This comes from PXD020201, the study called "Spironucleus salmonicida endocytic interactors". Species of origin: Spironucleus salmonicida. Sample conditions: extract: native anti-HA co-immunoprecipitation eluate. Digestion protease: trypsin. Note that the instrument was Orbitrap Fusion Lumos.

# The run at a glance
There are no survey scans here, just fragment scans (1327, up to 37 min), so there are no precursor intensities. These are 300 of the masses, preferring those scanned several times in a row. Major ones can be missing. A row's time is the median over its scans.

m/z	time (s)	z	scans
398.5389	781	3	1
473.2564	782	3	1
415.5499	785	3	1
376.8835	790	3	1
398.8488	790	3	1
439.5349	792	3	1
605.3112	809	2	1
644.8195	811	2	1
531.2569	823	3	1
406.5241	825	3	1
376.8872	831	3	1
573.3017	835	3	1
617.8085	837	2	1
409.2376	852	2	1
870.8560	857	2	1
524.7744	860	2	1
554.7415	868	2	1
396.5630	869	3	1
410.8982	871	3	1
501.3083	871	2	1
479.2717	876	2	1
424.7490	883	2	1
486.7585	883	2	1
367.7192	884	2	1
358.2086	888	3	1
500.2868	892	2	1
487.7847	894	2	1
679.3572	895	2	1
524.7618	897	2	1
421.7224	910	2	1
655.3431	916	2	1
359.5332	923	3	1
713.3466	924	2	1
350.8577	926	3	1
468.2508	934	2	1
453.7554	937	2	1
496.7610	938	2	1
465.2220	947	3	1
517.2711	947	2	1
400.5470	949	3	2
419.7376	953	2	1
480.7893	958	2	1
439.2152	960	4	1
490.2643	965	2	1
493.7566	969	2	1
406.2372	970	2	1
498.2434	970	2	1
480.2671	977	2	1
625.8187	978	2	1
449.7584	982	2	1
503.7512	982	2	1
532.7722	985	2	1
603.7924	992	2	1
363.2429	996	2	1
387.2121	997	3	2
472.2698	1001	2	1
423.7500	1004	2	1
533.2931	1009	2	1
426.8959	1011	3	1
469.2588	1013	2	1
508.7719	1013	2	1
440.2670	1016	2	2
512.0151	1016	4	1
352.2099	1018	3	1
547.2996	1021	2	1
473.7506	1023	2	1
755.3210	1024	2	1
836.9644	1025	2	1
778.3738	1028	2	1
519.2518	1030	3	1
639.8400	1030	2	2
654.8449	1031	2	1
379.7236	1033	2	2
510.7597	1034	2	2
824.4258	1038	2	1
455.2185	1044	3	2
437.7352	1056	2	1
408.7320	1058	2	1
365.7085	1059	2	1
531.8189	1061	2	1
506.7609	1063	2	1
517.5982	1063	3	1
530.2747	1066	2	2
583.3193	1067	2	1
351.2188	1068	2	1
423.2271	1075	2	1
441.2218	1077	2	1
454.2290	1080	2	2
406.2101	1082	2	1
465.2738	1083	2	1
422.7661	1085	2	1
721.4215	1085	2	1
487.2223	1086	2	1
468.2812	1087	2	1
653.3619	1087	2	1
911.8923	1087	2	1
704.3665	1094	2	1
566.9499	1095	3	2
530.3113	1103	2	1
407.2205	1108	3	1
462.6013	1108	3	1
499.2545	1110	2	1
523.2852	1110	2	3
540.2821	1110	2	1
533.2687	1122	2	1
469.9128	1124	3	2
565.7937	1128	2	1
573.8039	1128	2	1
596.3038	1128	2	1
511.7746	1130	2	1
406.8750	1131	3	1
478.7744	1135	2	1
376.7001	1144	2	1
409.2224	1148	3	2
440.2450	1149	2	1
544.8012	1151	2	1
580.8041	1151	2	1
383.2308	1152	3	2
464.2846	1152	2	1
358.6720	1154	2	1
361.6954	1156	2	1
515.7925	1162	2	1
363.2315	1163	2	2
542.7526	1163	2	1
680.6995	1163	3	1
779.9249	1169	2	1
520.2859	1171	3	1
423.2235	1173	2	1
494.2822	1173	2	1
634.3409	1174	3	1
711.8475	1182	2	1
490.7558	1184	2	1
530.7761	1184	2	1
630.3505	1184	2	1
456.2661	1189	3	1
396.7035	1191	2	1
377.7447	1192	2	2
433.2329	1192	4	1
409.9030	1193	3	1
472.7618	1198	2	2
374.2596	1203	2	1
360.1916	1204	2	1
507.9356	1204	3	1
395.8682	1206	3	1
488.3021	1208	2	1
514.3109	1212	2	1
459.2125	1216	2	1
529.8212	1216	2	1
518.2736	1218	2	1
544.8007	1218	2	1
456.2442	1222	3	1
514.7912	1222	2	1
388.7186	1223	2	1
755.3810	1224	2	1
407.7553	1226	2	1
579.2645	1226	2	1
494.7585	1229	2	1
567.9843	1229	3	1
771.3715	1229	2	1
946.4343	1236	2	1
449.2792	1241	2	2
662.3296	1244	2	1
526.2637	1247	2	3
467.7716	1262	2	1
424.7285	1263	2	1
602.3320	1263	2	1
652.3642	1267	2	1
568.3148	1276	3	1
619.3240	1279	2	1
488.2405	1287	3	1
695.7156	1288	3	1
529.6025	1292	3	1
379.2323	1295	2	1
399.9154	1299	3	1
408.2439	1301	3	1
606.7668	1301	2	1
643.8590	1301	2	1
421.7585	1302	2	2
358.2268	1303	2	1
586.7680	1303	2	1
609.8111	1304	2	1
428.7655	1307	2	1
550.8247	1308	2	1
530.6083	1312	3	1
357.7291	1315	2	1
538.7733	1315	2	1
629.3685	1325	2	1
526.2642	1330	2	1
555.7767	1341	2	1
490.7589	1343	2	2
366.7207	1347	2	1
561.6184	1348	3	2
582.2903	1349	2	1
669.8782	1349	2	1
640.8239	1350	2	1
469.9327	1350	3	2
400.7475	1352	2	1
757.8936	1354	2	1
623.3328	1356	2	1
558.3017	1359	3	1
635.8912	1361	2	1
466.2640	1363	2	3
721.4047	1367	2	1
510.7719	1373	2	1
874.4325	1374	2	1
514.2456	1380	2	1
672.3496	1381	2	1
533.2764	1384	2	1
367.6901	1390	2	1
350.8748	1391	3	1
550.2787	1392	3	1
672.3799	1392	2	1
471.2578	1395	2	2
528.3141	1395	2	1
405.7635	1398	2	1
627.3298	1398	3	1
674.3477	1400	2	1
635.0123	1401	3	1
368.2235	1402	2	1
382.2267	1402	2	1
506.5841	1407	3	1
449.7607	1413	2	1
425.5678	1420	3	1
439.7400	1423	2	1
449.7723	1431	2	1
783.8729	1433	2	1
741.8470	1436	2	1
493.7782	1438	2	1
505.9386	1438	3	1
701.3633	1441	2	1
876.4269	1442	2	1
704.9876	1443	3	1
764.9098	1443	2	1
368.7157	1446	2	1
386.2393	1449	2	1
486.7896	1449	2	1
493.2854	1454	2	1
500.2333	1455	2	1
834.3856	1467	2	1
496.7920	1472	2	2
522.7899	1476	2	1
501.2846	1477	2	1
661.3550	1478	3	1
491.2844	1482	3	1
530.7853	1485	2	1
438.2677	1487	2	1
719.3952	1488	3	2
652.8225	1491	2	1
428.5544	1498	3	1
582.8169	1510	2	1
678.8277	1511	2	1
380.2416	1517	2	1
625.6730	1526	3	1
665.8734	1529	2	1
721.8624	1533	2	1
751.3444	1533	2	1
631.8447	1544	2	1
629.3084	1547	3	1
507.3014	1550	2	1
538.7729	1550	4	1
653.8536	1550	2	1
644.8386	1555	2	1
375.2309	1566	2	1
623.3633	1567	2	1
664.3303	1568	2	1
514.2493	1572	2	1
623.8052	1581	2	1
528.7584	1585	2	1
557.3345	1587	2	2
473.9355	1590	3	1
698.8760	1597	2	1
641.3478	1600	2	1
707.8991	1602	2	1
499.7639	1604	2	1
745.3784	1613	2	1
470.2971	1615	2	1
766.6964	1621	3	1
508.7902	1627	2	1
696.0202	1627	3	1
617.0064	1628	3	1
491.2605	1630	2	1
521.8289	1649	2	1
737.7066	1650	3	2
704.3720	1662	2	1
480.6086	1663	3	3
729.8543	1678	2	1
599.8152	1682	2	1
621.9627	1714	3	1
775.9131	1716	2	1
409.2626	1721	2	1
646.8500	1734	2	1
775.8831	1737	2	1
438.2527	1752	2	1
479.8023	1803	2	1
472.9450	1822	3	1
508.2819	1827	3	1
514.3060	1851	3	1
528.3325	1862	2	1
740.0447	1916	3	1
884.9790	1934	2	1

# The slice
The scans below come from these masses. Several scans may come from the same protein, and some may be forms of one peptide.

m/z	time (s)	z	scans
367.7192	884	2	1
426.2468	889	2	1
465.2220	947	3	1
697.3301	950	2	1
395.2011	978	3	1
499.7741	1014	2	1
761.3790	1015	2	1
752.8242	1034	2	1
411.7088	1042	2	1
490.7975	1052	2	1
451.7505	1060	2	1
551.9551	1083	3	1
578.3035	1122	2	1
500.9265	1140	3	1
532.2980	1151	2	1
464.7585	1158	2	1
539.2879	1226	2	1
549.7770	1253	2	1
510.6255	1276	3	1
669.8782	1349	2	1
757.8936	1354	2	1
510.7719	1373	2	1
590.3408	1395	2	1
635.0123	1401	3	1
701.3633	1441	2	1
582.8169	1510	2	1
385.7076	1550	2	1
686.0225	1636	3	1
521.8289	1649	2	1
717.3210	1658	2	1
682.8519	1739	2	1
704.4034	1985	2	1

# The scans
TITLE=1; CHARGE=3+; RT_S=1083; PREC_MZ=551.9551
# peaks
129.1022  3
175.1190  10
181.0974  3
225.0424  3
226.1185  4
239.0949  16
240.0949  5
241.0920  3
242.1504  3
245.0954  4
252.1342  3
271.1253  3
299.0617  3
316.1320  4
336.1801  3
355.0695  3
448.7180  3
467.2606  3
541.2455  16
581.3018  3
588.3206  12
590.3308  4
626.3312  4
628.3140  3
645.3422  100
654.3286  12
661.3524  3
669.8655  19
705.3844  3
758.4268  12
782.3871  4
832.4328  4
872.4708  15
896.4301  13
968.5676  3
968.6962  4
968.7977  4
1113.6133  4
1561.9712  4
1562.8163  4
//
Candidates, best first:
#1 M[Oxidation]PAPQLQNIGGGNGKR 98%
Matched peaks: 175.12 y1+, 181.10 b2-CH4SO+, 226.12 int PQ, 242.15 int QL, 245.10 b2+, 252.13 b3-CH4SO+, 316.13 b3+, 467.26 int PQLQ, 541.25 b5+, 581.30 int PQLQN, 588.32 y6+, 590.33 b6-CH4SO+, 626.33 a6+, 628.31 y7-NH3+, 645.34 y7+, 654.33 b6+, 661.35 y13-NH3++, 669.87 y13++, 705.38 y14++, 758.43 y8+, 782.39 b7+, 832.43 b8-CH4SO+, 872.47 y9+, 896.43 b8+, 1113.61 y11+

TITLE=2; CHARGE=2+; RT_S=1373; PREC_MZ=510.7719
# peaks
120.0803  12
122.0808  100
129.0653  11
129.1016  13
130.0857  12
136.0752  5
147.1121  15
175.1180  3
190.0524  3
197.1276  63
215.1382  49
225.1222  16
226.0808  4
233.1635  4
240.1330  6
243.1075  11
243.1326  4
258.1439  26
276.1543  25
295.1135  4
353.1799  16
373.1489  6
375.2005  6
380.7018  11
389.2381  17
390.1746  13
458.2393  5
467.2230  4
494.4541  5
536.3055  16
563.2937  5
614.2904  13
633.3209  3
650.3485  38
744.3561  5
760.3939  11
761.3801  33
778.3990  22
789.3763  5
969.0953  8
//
Candidates, best first:
#1 EIQNFIEK 99%
Matched peaks: 120.08 imm F, 129.10 y1-H2O+, 130.09 y1-NH3+, 147.11 y1+, 215.14 a2+, 225.12 b2-H2O+, 243.11 int QN, 243.13 b2+, 258.14 y2-H2O+, 276.15 y2+, 353.18 b3-H2O+, 375.20 int NFI, 380.70 y6-H2O++, 389.24 y3+, 390.17 int QNF, 467.22 b4-H2O+, 536.31 y4+, 614.29 b5-H2O+, 633.32 y5-NH3+, 650.35 y5+, 760.39 y6-H2O+, 761.38 y6-NH3+, 778.40 y6+

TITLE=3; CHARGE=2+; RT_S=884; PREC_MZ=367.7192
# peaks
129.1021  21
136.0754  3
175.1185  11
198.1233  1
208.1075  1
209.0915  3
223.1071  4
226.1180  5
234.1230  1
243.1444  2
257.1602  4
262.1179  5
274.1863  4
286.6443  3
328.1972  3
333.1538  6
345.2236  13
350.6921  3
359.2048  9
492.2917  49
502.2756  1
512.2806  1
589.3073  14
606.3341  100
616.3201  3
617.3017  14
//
Candidates, best first: unknown

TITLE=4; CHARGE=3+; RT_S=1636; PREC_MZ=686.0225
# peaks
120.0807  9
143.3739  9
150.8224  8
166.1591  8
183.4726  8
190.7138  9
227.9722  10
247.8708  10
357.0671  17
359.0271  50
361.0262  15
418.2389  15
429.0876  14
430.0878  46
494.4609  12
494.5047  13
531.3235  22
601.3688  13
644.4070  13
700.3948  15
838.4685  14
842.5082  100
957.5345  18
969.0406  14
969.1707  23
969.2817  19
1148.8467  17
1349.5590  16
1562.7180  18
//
Candidates, best first:
#1 FSM[Oxidation]FQSNKIDPTLLTAAR 90%
Matched peaks: 120.08 imm F, 418.24 y4+, 531.32 y5+, 644.41 y6+, 700.39 y13++, 842.51 y8+, 957.53 y9+

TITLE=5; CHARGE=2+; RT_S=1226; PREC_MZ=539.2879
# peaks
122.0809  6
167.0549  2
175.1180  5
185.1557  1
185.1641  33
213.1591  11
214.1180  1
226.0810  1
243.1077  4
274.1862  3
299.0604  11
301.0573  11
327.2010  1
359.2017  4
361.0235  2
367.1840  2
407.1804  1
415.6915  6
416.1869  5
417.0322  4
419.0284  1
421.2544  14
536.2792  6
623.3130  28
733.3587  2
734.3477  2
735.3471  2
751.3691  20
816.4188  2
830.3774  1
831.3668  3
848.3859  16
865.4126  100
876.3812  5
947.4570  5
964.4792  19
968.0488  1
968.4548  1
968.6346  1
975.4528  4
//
Candidates, best first:
#1 IVNQSDFVR 99%
Matched peaks: 175.12 y1+, 185.16 a2+, 213.16 b2+, 214.12 int VN, 243.11 int NQ, 274.19 y2+, 327.20 b3+, 367.18 y6-H2O++, 421.25 y3+, 536.28 y4+, 623.31 y5+, 733.36 y6-H2O+, 734.35 y6-NH3+, 751.37 y6+, 848.39 y7-NH3+, 865.41 y7+, 947.46 y8-NH3+, 964.48 y8+

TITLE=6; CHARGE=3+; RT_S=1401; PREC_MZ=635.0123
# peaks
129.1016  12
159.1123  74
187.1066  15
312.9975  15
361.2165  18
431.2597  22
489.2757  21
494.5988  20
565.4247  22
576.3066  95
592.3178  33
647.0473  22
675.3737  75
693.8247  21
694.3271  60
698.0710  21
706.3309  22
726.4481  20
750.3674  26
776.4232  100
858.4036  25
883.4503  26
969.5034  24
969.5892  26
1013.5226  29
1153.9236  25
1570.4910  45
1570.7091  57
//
Candidates, best first:
#1 GLKTQVVGDDLTVSQVSR picked at isotope +1 90%
Matched peaks: 361.22 y3+, 489.28 y4+, 576.31 y5+, 675.37 y6+, 726.45 b7+, 776.42 y7+, 1013.52 b10+

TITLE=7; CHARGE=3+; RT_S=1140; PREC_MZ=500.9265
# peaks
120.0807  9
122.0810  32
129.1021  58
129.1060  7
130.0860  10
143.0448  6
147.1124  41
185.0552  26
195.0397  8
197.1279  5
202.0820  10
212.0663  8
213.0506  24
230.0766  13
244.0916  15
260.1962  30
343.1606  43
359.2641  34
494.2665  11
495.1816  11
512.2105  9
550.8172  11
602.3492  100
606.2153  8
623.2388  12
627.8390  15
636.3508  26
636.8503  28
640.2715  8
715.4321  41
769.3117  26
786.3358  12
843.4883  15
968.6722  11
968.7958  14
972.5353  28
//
Candidates, best first:
#1 DNGNKEQINEVIK 99%
Matched peaks: 129.10 y1-H2O+, 130.09 y1-NH3+, 147.11 y1+, 202.08 a2+, 212.07 b2-H2O+, 213.05 b2-NH3+, 230.08 b2+, 244.09 int NE, 260.20 y2+, 343.16 int NEV, 359.26 y3+, 512.21 b5-NH3+, 550.82 y9++, 602.35 y5+, 627.84 y11-NH3++, 636.35 y11++, 636.85 y11++ iso1, 640.27 b6-H2O+, 715.43 y6+, 769.31 b7-NH3+, 786.34 b7+, 843.49 y7+, 972.54 y8+

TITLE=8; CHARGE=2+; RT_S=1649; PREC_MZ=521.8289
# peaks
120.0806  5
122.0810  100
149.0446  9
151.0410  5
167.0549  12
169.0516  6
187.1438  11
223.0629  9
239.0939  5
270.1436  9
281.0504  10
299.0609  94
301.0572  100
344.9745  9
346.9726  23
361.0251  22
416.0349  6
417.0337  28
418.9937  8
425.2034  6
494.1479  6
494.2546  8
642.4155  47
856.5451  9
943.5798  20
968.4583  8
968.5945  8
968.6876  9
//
Candidates, best first: none found

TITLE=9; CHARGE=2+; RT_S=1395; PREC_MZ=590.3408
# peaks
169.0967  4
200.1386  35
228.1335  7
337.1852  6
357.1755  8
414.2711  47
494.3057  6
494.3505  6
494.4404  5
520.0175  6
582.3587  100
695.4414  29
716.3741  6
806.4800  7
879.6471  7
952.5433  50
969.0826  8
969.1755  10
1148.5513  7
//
Candidates, best first:
#1 NIEQLPAPAVK 99%
Matched peaks: 169.10 int PA, 200.14 a2+, 228.13 b2+, 337.19 int PAPA, 357.18 b3+, 414.27 y4+, 582.36 y6+, 695.44 y7+, 806.48 y8-NH3+, 952.54 y9+

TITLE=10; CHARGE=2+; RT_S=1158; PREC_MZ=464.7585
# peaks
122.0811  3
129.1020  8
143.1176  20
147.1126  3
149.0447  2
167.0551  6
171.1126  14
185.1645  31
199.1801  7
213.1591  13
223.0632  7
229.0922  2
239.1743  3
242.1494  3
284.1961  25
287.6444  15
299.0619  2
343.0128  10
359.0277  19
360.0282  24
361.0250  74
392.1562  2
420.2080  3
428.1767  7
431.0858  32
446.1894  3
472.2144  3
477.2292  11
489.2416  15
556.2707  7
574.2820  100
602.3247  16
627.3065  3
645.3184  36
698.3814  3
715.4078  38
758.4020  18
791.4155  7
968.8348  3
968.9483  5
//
Candidates, best first:
#1 GLLAPGGSEK 99%
Matched peaks: 129.10 y1-H2O+, 143.12 a2+, 147.11 y1+, 171.11 b2+, 284.20 b3+, 287.64 y6++, 420.21 y4+, 428.18 int PGGSE, 477.23 y5+, 556.27 y6-H2O+, 574.28 y6+, 627.31 y7-H2O+, 645.32 y7+, 758.40 y8+

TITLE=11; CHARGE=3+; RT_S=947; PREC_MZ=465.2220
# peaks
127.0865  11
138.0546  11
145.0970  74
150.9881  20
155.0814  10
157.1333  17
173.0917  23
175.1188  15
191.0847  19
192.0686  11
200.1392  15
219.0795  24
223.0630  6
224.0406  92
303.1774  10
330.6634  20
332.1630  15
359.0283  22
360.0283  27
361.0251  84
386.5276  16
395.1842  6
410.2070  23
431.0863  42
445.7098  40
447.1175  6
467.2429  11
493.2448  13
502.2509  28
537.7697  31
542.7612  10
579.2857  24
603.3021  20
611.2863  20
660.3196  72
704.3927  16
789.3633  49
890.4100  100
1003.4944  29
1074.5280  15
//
Candidates, best first:
#1 TAM[Oxidation]ALTEGHYQR 99%
Matched peaks: 145.10 a2+, 155.08 b2-H2O+, 173.09 b2+, 175.12 y1+, 191.08 int AM[Oxidation]-CO, 219.08 int AM[Oxidation], 303.18 y2+, 330.66 y5++, 332.16 int M[Oxidation]AL, 395.18 y6++, 445.71 y7++, 493.24 y8-H2O++, 502.25 y8++, 537.77 y9++, 579.29 y10-CH4SO++, 603.30 y4+, 611.29 y10++, 660.32 y5+, 789.36 y6+, 890.41 y7+, 1003.49 y8+, 1074.53 y9+

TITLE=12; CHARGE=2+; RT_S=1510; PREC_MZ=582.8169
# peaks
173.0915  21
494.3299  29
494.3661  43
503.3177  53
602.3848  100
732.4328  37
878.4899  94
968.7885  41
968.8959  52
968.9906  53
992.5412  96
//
Candidates, best first:
#1 TANFEVLTAAK 90%
Matched peaks: 173.09 b2+, 503.32 y5+, 602.38 y6+, 878.49 y8+, 992.54 y9+

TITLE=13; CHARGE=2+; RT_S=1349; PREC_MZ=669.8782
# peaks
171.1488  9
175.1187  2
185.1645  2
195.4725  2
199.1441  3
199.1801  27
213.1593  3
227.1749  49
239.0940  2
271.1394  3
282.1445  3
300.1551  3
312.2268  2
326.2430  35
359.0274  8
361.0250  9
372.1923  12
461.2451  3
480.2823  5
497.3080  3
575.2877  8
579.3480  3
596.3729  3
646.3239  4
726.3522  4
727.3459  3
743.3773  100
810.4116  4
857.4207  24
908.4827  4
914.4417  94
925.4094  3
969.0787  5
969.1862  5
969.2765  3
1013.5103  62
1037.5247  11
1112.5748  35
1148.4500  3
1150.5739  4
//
Candidates, best first:
#1 ILVVGNPANTNAR 99%
Matched peaks: 171.15 int VV-CO, 175.12 y1+, 185.16 int LV-CO, 199.14 int VV, 199.18 a2+, 213.16 int LV, 227.17 b2+, 271.14 int VGN, 312.23 int LVV, 326.24 b3+, 372.19 y7++, 461.25 y4+, 575.29 y5+, 579.35 b6-NH3+, 596.37 b6+, 646.32 y6+, 726.35 y7-NH3+, 743.38 y7+, 857.42 y8+, 914.44 y9+, 1013.51 y10+, 1112.57 y11+

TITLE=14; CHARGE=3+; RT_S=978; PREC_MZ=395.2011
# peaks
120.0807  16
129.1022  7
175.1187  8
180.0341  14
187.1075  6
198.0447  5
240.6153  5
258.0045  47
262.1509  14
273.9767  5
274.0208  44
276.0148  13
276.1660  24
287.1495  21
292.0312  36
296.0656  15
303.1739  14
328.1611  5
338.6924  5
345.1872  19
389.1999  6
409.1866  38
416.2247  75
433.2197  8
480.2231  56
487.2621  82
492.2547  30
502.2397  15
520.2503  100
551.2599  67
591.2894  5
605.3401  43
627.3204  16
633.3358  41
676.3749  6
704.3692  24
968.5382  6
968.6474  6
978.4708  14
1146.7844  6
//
Candidates, best first:
#1 FRESIAAM[Oxidation]SR 99%
Matched peaks: 120.08 imm F, 175.12 y1+, 240.62 y4++, 262.15 y2+, 287.15 b2-NH3+, 345.19 y3-CH4SO+, 389.20 prec-H2O+++, 409.19 y3+, 416.22 y4-CH4SO+, 433.22 b3+, 480.22 y4+, 487.26 y5-CH4SO+, 492.25 a4+, 502.24 b4-H2O+, 520.25 b4+, 551.26 y5+, 605.34 a5+, 633.34 b5+, 676.37 a6+, 704.37 b6+

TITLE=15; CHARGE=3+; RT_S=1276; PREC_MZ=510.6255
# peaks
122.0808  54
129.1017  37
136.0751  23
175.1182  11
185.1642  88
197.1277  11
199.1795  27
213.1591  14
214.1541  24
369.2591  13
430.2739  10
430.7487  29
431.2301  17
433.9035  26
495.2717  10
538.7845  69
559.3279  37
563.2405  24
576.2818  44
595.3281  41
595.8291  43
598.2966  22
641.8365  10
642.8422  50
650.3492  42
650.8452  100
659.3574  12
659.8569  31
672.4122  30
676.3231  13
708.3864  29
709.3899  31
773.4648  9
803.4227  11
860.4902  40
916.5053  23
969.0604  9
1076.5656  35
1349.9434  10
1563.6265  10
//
Candidates, best first:
#1 LVQLSESTIKANAR 99%
Matched peaks: 175.12 y1+, 185.16 a2+, 213.16 b2+, 430.75 y8++, 431.23 y4+, 495.27 y9++, 538.78 y10++, 559.33 y5+, 595.33 y11++, 595.83 y11++ iso1, 650.35 y12-H2O++, 650.85 y12-NH3++, 659.36 y12++, 672.41 y6+, 773.46 y7+, 860.49 y8+, 1076.57 y10+

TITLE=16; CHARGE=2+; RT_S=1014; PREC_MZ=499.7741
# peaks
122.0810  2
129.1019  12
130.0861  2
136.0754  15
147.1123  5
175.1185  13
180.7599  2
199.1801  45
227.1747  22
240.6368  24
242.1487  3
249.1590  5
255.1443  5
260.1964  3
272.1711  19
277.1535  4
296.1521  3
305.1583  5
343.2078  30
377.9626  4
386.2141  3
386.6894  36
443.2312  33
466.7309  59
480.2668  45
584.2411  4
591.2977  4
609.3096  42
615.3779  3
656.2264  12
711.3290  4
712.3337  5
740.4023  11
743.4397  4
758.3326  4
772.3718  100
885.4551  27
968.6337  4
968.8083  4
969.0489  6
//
Candidates, best first:
#1 ILYEHAPR 99%
Matched peaks: 136.08 imm Y, 175.12 y1+, 199.18 a2+, 227.17 b2+, 240.64 y4++, 249.16 int LY-CO, 255.14 y2-NH3+, 272.17 y2+, 277.15 int LY, 296.15 y5-H2O++, 305.16 y5++, 343.21 y3+, 386.69 y6++, 443.23 y7++, 480.27 y4+, 591.30 y5-H2O+, 609.31 y5+, 772.37 y6+, 885.46 y7+

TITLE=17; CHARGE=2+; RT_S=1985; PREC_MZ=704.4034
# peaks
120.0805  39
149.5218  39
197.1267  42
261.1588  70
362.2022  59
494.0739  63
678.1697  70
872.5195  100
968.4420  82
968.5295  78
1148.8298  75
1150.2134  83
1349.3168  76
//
Candidates, best first:
#1 FLFQNIALVSQK 90%
Matched peaks: 120.08 imm F, 261.16 b2+, 362.20 y3+, 872.52 y8+

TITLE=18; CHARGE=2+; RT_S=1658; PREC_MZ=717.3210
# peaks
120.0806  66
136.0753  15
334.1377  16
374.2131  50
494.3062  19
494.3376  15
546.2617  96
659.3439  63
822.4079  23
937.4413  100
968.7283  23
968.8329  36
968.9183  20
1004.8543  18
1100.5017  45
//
Candidates, best first:
#1 ADFYDYLGDAQR 99%
Matched peaks: 120.08 imm F, 136.08 imm Y, 334.14 b3+, 374.21 y3+, 546.26 y5+, 659.34 y6+, 822.41 y7+, 937.44 y8+, 1100.50 y9+

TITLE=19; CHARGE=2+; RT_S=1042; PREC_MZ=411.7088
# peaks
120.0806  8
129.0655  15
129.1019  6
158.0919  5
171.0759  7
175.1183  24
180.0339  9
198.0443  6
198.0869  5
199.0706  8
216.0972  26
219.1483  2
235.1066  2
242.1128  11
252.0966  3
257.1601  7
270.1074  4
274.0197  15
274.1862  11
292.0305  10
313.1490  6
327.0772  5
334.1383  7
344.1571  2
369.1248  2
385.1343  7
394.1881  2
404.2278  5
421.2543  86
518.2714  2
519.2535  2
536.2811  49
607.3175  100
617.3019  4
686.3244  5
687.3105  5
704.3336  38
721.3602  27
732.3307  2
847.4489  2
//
Candidates, best first:
#1 TNADFVR 99%
Matched peaks: 120.08 imm F, 158.09 y1-NH3+, 175.12 y1+, 198.09 b2-H2O+, 199.07 b2-NH3+, 216.10 b2+, 257.16 y2-NH3+, 270.11 b3-NH3+, 274.19 y2+, 334.14 int ADF, 385.13 b4-NH3+, 404.23 y3-NH3+, 421.25 y3+, 518.27 y4-H2O+, 519.25 y4-NH3+, 536.28 y4+, 607.32 y5+, 704.33 y6-NH3+, 721.36 y6+

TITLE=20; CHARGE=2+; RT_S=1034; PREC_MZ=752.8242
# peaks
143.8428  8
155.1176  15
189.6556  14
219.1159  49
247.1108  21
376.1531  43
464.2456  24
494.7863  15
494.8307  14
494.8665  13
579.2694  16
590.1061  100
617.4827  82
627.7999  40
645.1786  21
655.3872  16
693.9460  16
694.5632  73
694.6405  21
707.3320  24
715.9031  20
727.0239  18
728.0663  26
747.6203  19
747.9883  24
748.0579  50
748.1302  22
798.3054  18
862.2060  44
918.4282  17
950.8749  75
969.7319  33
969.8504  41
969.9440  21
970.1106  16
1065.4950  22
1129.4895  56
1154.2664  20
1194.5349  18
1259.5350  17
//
Candidates, best first:
#1 M[Oxidation]VEFM[Oxidation]QQDSTTR 90%
Matched peaks: 219.12 a2+, 247.11 b2+, 376.15 b3+, 464.25 y4+, 579.27 y5+, 707.33 y6+, 798.31 b6+, 918.43 y8-CH4SO+, 1065.50 y9-CH4SO+, 1129.49 y9+, 1194.53 y10-CH4SO+

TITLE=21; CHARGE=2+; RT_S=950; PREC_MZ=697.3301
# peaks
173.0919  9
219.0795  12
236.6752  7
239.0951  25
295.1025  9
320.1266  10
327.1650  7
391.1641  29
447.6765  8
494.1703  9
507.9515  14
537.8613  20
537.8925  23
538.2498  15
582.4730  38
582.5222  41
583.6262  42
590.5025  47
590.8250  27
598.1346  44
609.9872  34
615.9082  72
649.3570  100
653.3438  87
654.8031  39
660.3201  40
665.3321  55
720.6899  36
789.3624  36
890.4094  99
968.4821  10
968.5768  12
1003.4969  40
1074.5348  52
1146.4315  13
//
Same neutral mass as scan 11, at another charge and at about the same time. Shared peaks include that scan's b2+, y5+, y6+, y7+, y8+ and y9+.
Candidates, best first:
#1 TAM[Oxidation]ALTEGHYQR 99%
Matched peaks: 173.09 b2+, 320.13 b3+, 327.17 b4-CH4SO+, 391.16 b4+, 660.32 y5+, 665.33 prec-CH4SO++, 789.36 y6+, 890.41 y7+, 1003.50 y8+, 1074.53 y9+

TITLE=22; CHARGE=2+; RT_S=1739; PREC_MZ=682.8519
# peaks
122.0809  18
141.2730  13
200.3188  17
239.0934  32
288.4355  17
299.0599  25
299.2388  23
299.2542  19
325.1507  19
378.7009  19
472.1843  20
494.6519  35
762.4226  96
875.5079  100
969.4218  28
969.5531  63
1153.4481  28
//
Candidates, best first:
#1 EVNM[Oxidation]INAAALFR 60%
Matched peaks: 325.15 b3-H2O+, 472.18 b4-H2O+, 762.42 y7+, 875.51 y8+

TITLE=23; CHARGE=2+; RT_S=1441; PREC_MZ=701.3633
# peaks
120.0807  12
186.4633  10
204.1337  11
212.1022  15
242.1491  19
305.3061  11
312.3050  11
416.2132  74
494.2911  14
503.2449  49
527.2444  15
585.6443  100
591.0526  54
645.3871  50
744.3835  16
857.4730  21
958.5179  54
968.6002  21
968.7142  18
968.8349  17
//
Candidates, best first:
#1 DSIQTIQLSPDGK 99%
Matched peaks: 204.13 y2+, 242.15 int IQ, 416.21 y4+, 503.24 y5+, 527.24 b5-H2O+, 744.38 y7+, 857.47 y8+, 958.52 y9+

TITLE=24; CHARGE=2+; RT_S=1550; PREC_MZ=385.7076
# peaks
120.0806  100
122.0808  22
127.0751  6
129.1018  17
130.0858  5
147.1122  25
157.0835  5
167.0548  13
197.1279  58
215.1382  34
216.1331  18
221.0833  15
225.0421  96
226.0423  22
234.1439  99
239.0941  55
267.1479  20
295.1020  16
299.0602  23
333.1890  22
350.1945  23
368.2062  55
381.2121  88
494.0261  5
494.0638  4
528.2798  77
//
Candidates, best first: unassigned

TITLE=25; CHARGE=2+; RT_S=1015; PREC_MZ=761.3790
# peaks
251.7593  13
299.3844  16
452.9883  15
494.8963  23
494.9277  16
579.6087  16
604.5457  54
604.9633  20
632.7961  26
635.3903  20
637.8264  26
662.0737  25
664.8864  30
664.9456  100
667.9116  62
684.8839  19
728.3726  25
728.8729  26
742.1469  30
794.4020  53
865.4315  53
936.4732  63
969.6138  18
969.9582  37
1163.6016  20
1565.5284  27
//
Candidates, best first:
#1 TEQQVAASSTLGSSR 90%
Matched peaks: 637.83 y13-NH3++, 794.40 y8+, 865.43 y9+, 936.47 y10+, 1163.60 y12+

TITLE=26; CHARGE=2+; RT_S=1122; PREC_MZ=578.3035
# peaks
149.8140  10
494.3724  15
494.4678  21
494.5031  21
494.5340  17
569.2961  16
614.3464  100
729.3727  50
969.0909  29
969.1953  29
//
Candidates, best first:
#1 QANIDPELQK 60%
Matched peaks: 569.30 prec-H2O++, 614.35 y5+, 729.37 y6+

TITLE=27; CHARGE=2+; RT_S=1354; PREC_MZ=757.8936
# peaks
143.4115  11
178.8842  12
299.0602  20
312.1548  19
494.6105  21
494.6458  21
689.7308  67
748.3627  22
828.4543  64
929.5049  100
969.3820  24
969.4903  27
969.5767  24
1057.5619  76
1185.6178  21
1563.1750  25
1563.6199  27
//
Candidates, best first:
#1 ETVQQTAPLGDSLR 90%
Matched peaks: 312.15 b3-H2O+, 828.45 y8+, 929.50 y9+, 1057.56 y10+, 1185.62 y11+

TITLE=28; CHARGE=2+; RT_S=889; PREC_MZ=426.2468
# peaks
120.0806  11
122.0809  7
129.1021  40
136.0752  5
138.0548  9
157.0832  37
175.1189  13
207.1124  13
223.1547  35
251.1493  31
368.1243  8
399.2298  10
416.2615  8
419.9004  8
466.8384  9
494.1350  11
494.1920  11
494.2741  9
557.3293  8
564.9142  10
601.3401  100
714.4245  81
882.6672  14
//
Candidates, best first:
#1 HLANQLR 80%
Matched peaks: 175.12 y1+, 223.15 a2+, 251.15 b2+, 399.23 y3-NH3+, 416.26 y3+, 601.34 y5+, 714.42 y6+

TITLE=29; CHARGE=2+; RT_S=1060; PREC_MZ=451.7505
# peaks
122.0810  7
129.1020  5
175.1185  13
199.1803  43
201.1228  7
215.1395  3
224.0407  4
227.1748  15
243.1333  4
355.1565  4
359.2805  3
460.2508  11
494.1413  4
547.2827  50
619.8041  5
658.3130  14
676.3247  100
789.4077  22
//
Candidates, best first:
#1 LLESGVER 99%
Matched peaks: 175.12 y1+, 199.18 a2+, 215.14 int LE-CO, 227.17 b2+, 243.13 int LE, 460.25 y4+, 547.28 y5+, 658.31 y6-H2O+, 676.32 y6+, 789.41 y7+

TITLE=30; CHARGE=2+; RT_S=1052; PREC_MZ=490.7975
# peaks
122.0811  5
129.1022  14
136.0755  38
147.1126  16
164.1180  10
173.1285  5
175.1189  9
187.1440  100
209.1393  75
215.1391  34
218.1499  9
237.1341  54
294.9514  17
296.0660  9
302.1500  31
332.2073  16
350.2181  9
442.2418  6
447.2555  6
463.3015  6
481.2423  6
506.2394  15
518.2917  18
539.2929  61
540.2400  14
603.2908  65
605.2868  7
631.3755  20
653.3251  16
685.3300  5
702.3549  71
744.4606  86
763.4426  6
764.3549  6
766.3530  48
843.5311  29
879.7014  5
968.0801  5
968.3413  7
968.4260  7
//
Candidates, best first:
#1 HVLLATGAAK 99%
Matched peaks: 129.10 y1-H2O+, 147.11 y1+, 209.14 a2+, 218.15 y2+, 237.13 b2+, 332.21 b3-H2O+, 350.22 b3+, 447.26 y5+, 463.30 b4+, 518.29 y6+, 631.38 y7+, 744.46 y8+, 763.44 b8+, 843.53 y9+

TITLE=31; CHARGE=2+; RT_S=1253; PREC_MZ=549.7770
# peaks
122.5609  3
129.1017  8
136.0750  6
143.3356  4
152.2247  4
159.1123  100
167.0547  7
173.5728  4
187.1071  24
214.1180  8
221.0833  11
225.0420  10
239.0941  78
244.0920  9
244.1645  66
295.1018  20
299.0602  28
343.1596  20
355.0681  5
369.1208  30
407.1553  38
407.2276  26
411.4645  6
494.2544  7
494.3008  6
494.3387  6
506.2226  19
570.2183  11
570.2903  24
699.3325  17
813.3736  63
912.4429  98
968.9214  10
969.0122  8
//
Candidates, best first:
#1 SVVNEYYPK 99%
Matched peaks: 129.10 y1-H2O+, 136.08 imm Y, 159.11 a2+, 187.11 b2+, 214.12 int VN, 244.09 int NE, 244.16 y2+, 343.16 int VNE, 407.16 int NEY, 407.23 y3+, 506.22 int VNEY, 570.22 int NEYY, 570.29 y4+, 699.33 y5+, 813.37 y6+, 912.44 y7+

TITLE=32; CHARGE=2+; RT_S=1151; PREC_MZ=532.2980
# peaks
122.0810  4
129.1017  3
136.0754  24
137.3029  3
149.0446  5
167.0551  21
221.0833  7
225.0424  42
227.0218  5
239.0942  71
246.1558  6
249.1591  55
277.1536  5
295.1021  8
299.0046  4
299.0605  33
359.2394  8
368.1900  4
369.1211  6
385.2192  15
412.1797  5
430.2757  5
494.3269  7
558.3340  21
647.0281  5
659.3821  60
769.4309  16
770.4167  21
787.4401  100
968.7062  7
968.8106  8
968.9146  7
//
Candidates, best first:
#1 YIQTQALAR 99%
Matched peaks: 136.08 imm Y, 246.16 y2+, 249.16 a2+, 277.15 b2+, 359.24 y3+, 385.22 y7-H2O++, 430.28 y4+, 558.33 y5+, 659.38 y6+, 769.43 y7-H2O+, 770.42 y7-NH3+, 787.44 y7+

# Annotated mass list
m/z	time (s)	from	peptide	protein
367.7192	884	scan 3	unknown	-
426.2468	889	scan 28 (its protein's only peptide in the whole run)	HLANQLR (uncertain)	Uncharacterized protein (V6LM67), if the peptide is right (rests on one peptide)
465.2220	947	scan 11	TAM[Oxidation]ALTEGHYQR	Uncharacterized protein (A0A9P8LZD8)
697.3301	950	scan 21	TAM[Oxidation]ALTEGHYQR	Uncharacterized protein (A0A9P8LZD8)
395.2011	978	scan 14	FRESIAAM[Oxidation]SR	malate dehydrogenase (K7RUK8)
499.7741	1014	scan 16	ILYEHAPR	malate dehydrogenase (K7RUK8)
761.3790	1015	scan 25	TEQQVAASSTLGSSR	Vacuolar ATP synthase subunit E (V6LL66)
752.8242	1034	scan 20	M[Oxidation]VEFM[Oxidation]QQDSTTR	Vacuolar ATP synthase subunit E (V6LL66)
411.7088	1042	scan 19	TNADFVR	Annexin 2 (V6LCM6)
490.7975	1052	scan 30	HVLLATGAAK	glucosamine-6-phosphate deaminase (A0A9P8LZX4)
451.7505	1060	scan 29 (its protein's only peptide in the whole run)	LLESGVER	Ubiquitin like protein (V6LSC9) (rests on one peptide)
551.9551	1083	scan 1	M[Oxidation]PAPQLQNIGGGNGKR	Eukaryotic translation initiation factor 5 (V6LIJ4)
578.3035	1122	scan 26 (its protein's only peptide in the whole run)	QANIDPELQK (uncertain)	Uncharacterized protein (V6LIV0), if the peptide is right (rests on one peptide)
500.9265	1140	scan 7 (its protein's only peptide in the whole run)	DNGNKEQINEVIK	Uncharacterized protein (V6LAQ4) (rests on one peptide)
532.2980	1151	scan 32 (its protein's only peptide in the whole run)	YIQTQALAR	Actin related protein (V6LS68) (rests on one peptide)
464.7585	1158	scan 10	GLLAPGGSEK	Uncharacterized protein (V6LUF4)
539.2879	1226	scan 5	IVNQSDFVR	Uncharacterized protein (V6LUF4)
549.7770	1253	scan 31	SVVNEYYPK	Annexin 2 (V6LCM6)
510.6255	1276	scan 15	LVQLSESTIKANAR	glucosamine-6-phosphate deaminase (A0A9P8LZX4)
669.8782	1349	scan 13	ILVVGNPANTNAR	malate dehydrogenase (K7RUK8)
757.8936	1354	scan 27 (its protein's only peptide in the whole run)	ETVQQTAPLGDSLR	Ubiquitin carboxyl-terminal hydrolase (V6LMI8) (rests on one peptide)
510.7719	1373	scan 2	EIQNFIEK	Eukaryotic translation initiation factor 5 (V6LIJ4)
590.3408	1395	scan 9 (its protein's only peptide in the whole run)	NIEQLPAPAVK	Cathepsin B (V6LXG3) (rests on one peptide)
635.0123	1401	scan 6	GLKTQVVGDDLTVSQVSR picked at isotope +1	phosphopyruvate hydratase (V6LEX0)
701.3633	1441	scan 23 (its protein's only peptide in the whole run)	DSIQTIQLSPDGK	WD domain, G-beta repeat-containing protein (V6LH82) (rests on one peptide)
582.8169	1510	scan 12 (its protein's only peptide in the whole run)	TANFEVLTAAK	Uncharacterized protein (V6LIG4) (rests on one peptide)
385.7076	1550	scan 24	unknown	-
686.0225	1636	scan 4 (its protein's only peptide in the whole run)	FSM[Oxidation]FQSNKIDPTLLTAAR	Eukaryotic translation initiation factor 4E (V6LDQ1) (rests on one peptide)
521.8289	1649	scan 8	unknown	-
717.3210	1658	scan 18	ADFYDYLGDAQR	Uncharacterized protein (A0A9P8LZD8)
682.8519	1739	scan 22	EVNM[Oxidation]INAAALFR (uncertain)	Annexin 2 (V6LCM6), if the peptide is right
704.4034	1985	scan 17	FLFQNIALVSQK	Eukaryotic translation initiation factor 5 (V6LIJ4)

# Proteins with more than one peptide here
- Scans 1, 2 and 17: 3 peptides of Eukaryotic translation initiation factor 5 (SS50377_15715, V6LIJ4). These scans cover residues 16-43 and 180-187 of its 327 residues.
- Scans 5 and 10: 2 peptides of Uncharacterized protein (SS50377_11633, V6LUF4). These scans cover residues 190-199 and 224-232 of its 280 residues.
- Scans 11, 18 and 21: 2 peptides of Uncharacterized protein (SS50377_20537, A0A9P8LZD8). These scans cover residues 154-165 and 210-221 of its 399 residues.
- Scans 13, 14 and 16: 3 peptides of malate dehydrogenase (SS50377_15717, K7RUK8). These scans cover residues 138-168 of its 335 residues.
- Scans 15 and 30: 2 peptides of glucosamine-6-phosphate deaminase (SS50377_20623, A0A9P8LZX4). These scans cover residues 154-167 and 193-202 of its 234 residues.
- Scans 19 and 31: 2 peptides of Annexin 2 (SS50377_18314, V6LCM6). These scans cover residues 4-10 and 268-276 of its 304 residues. Scan 22 may belong here too.
- Scans 20 and 25: 2 peptides of Vacuolar ATP synthase subunit E (SS50377_14869, V6LL66). These scans cover residues 8-19 and 59-73 of its 200 residues.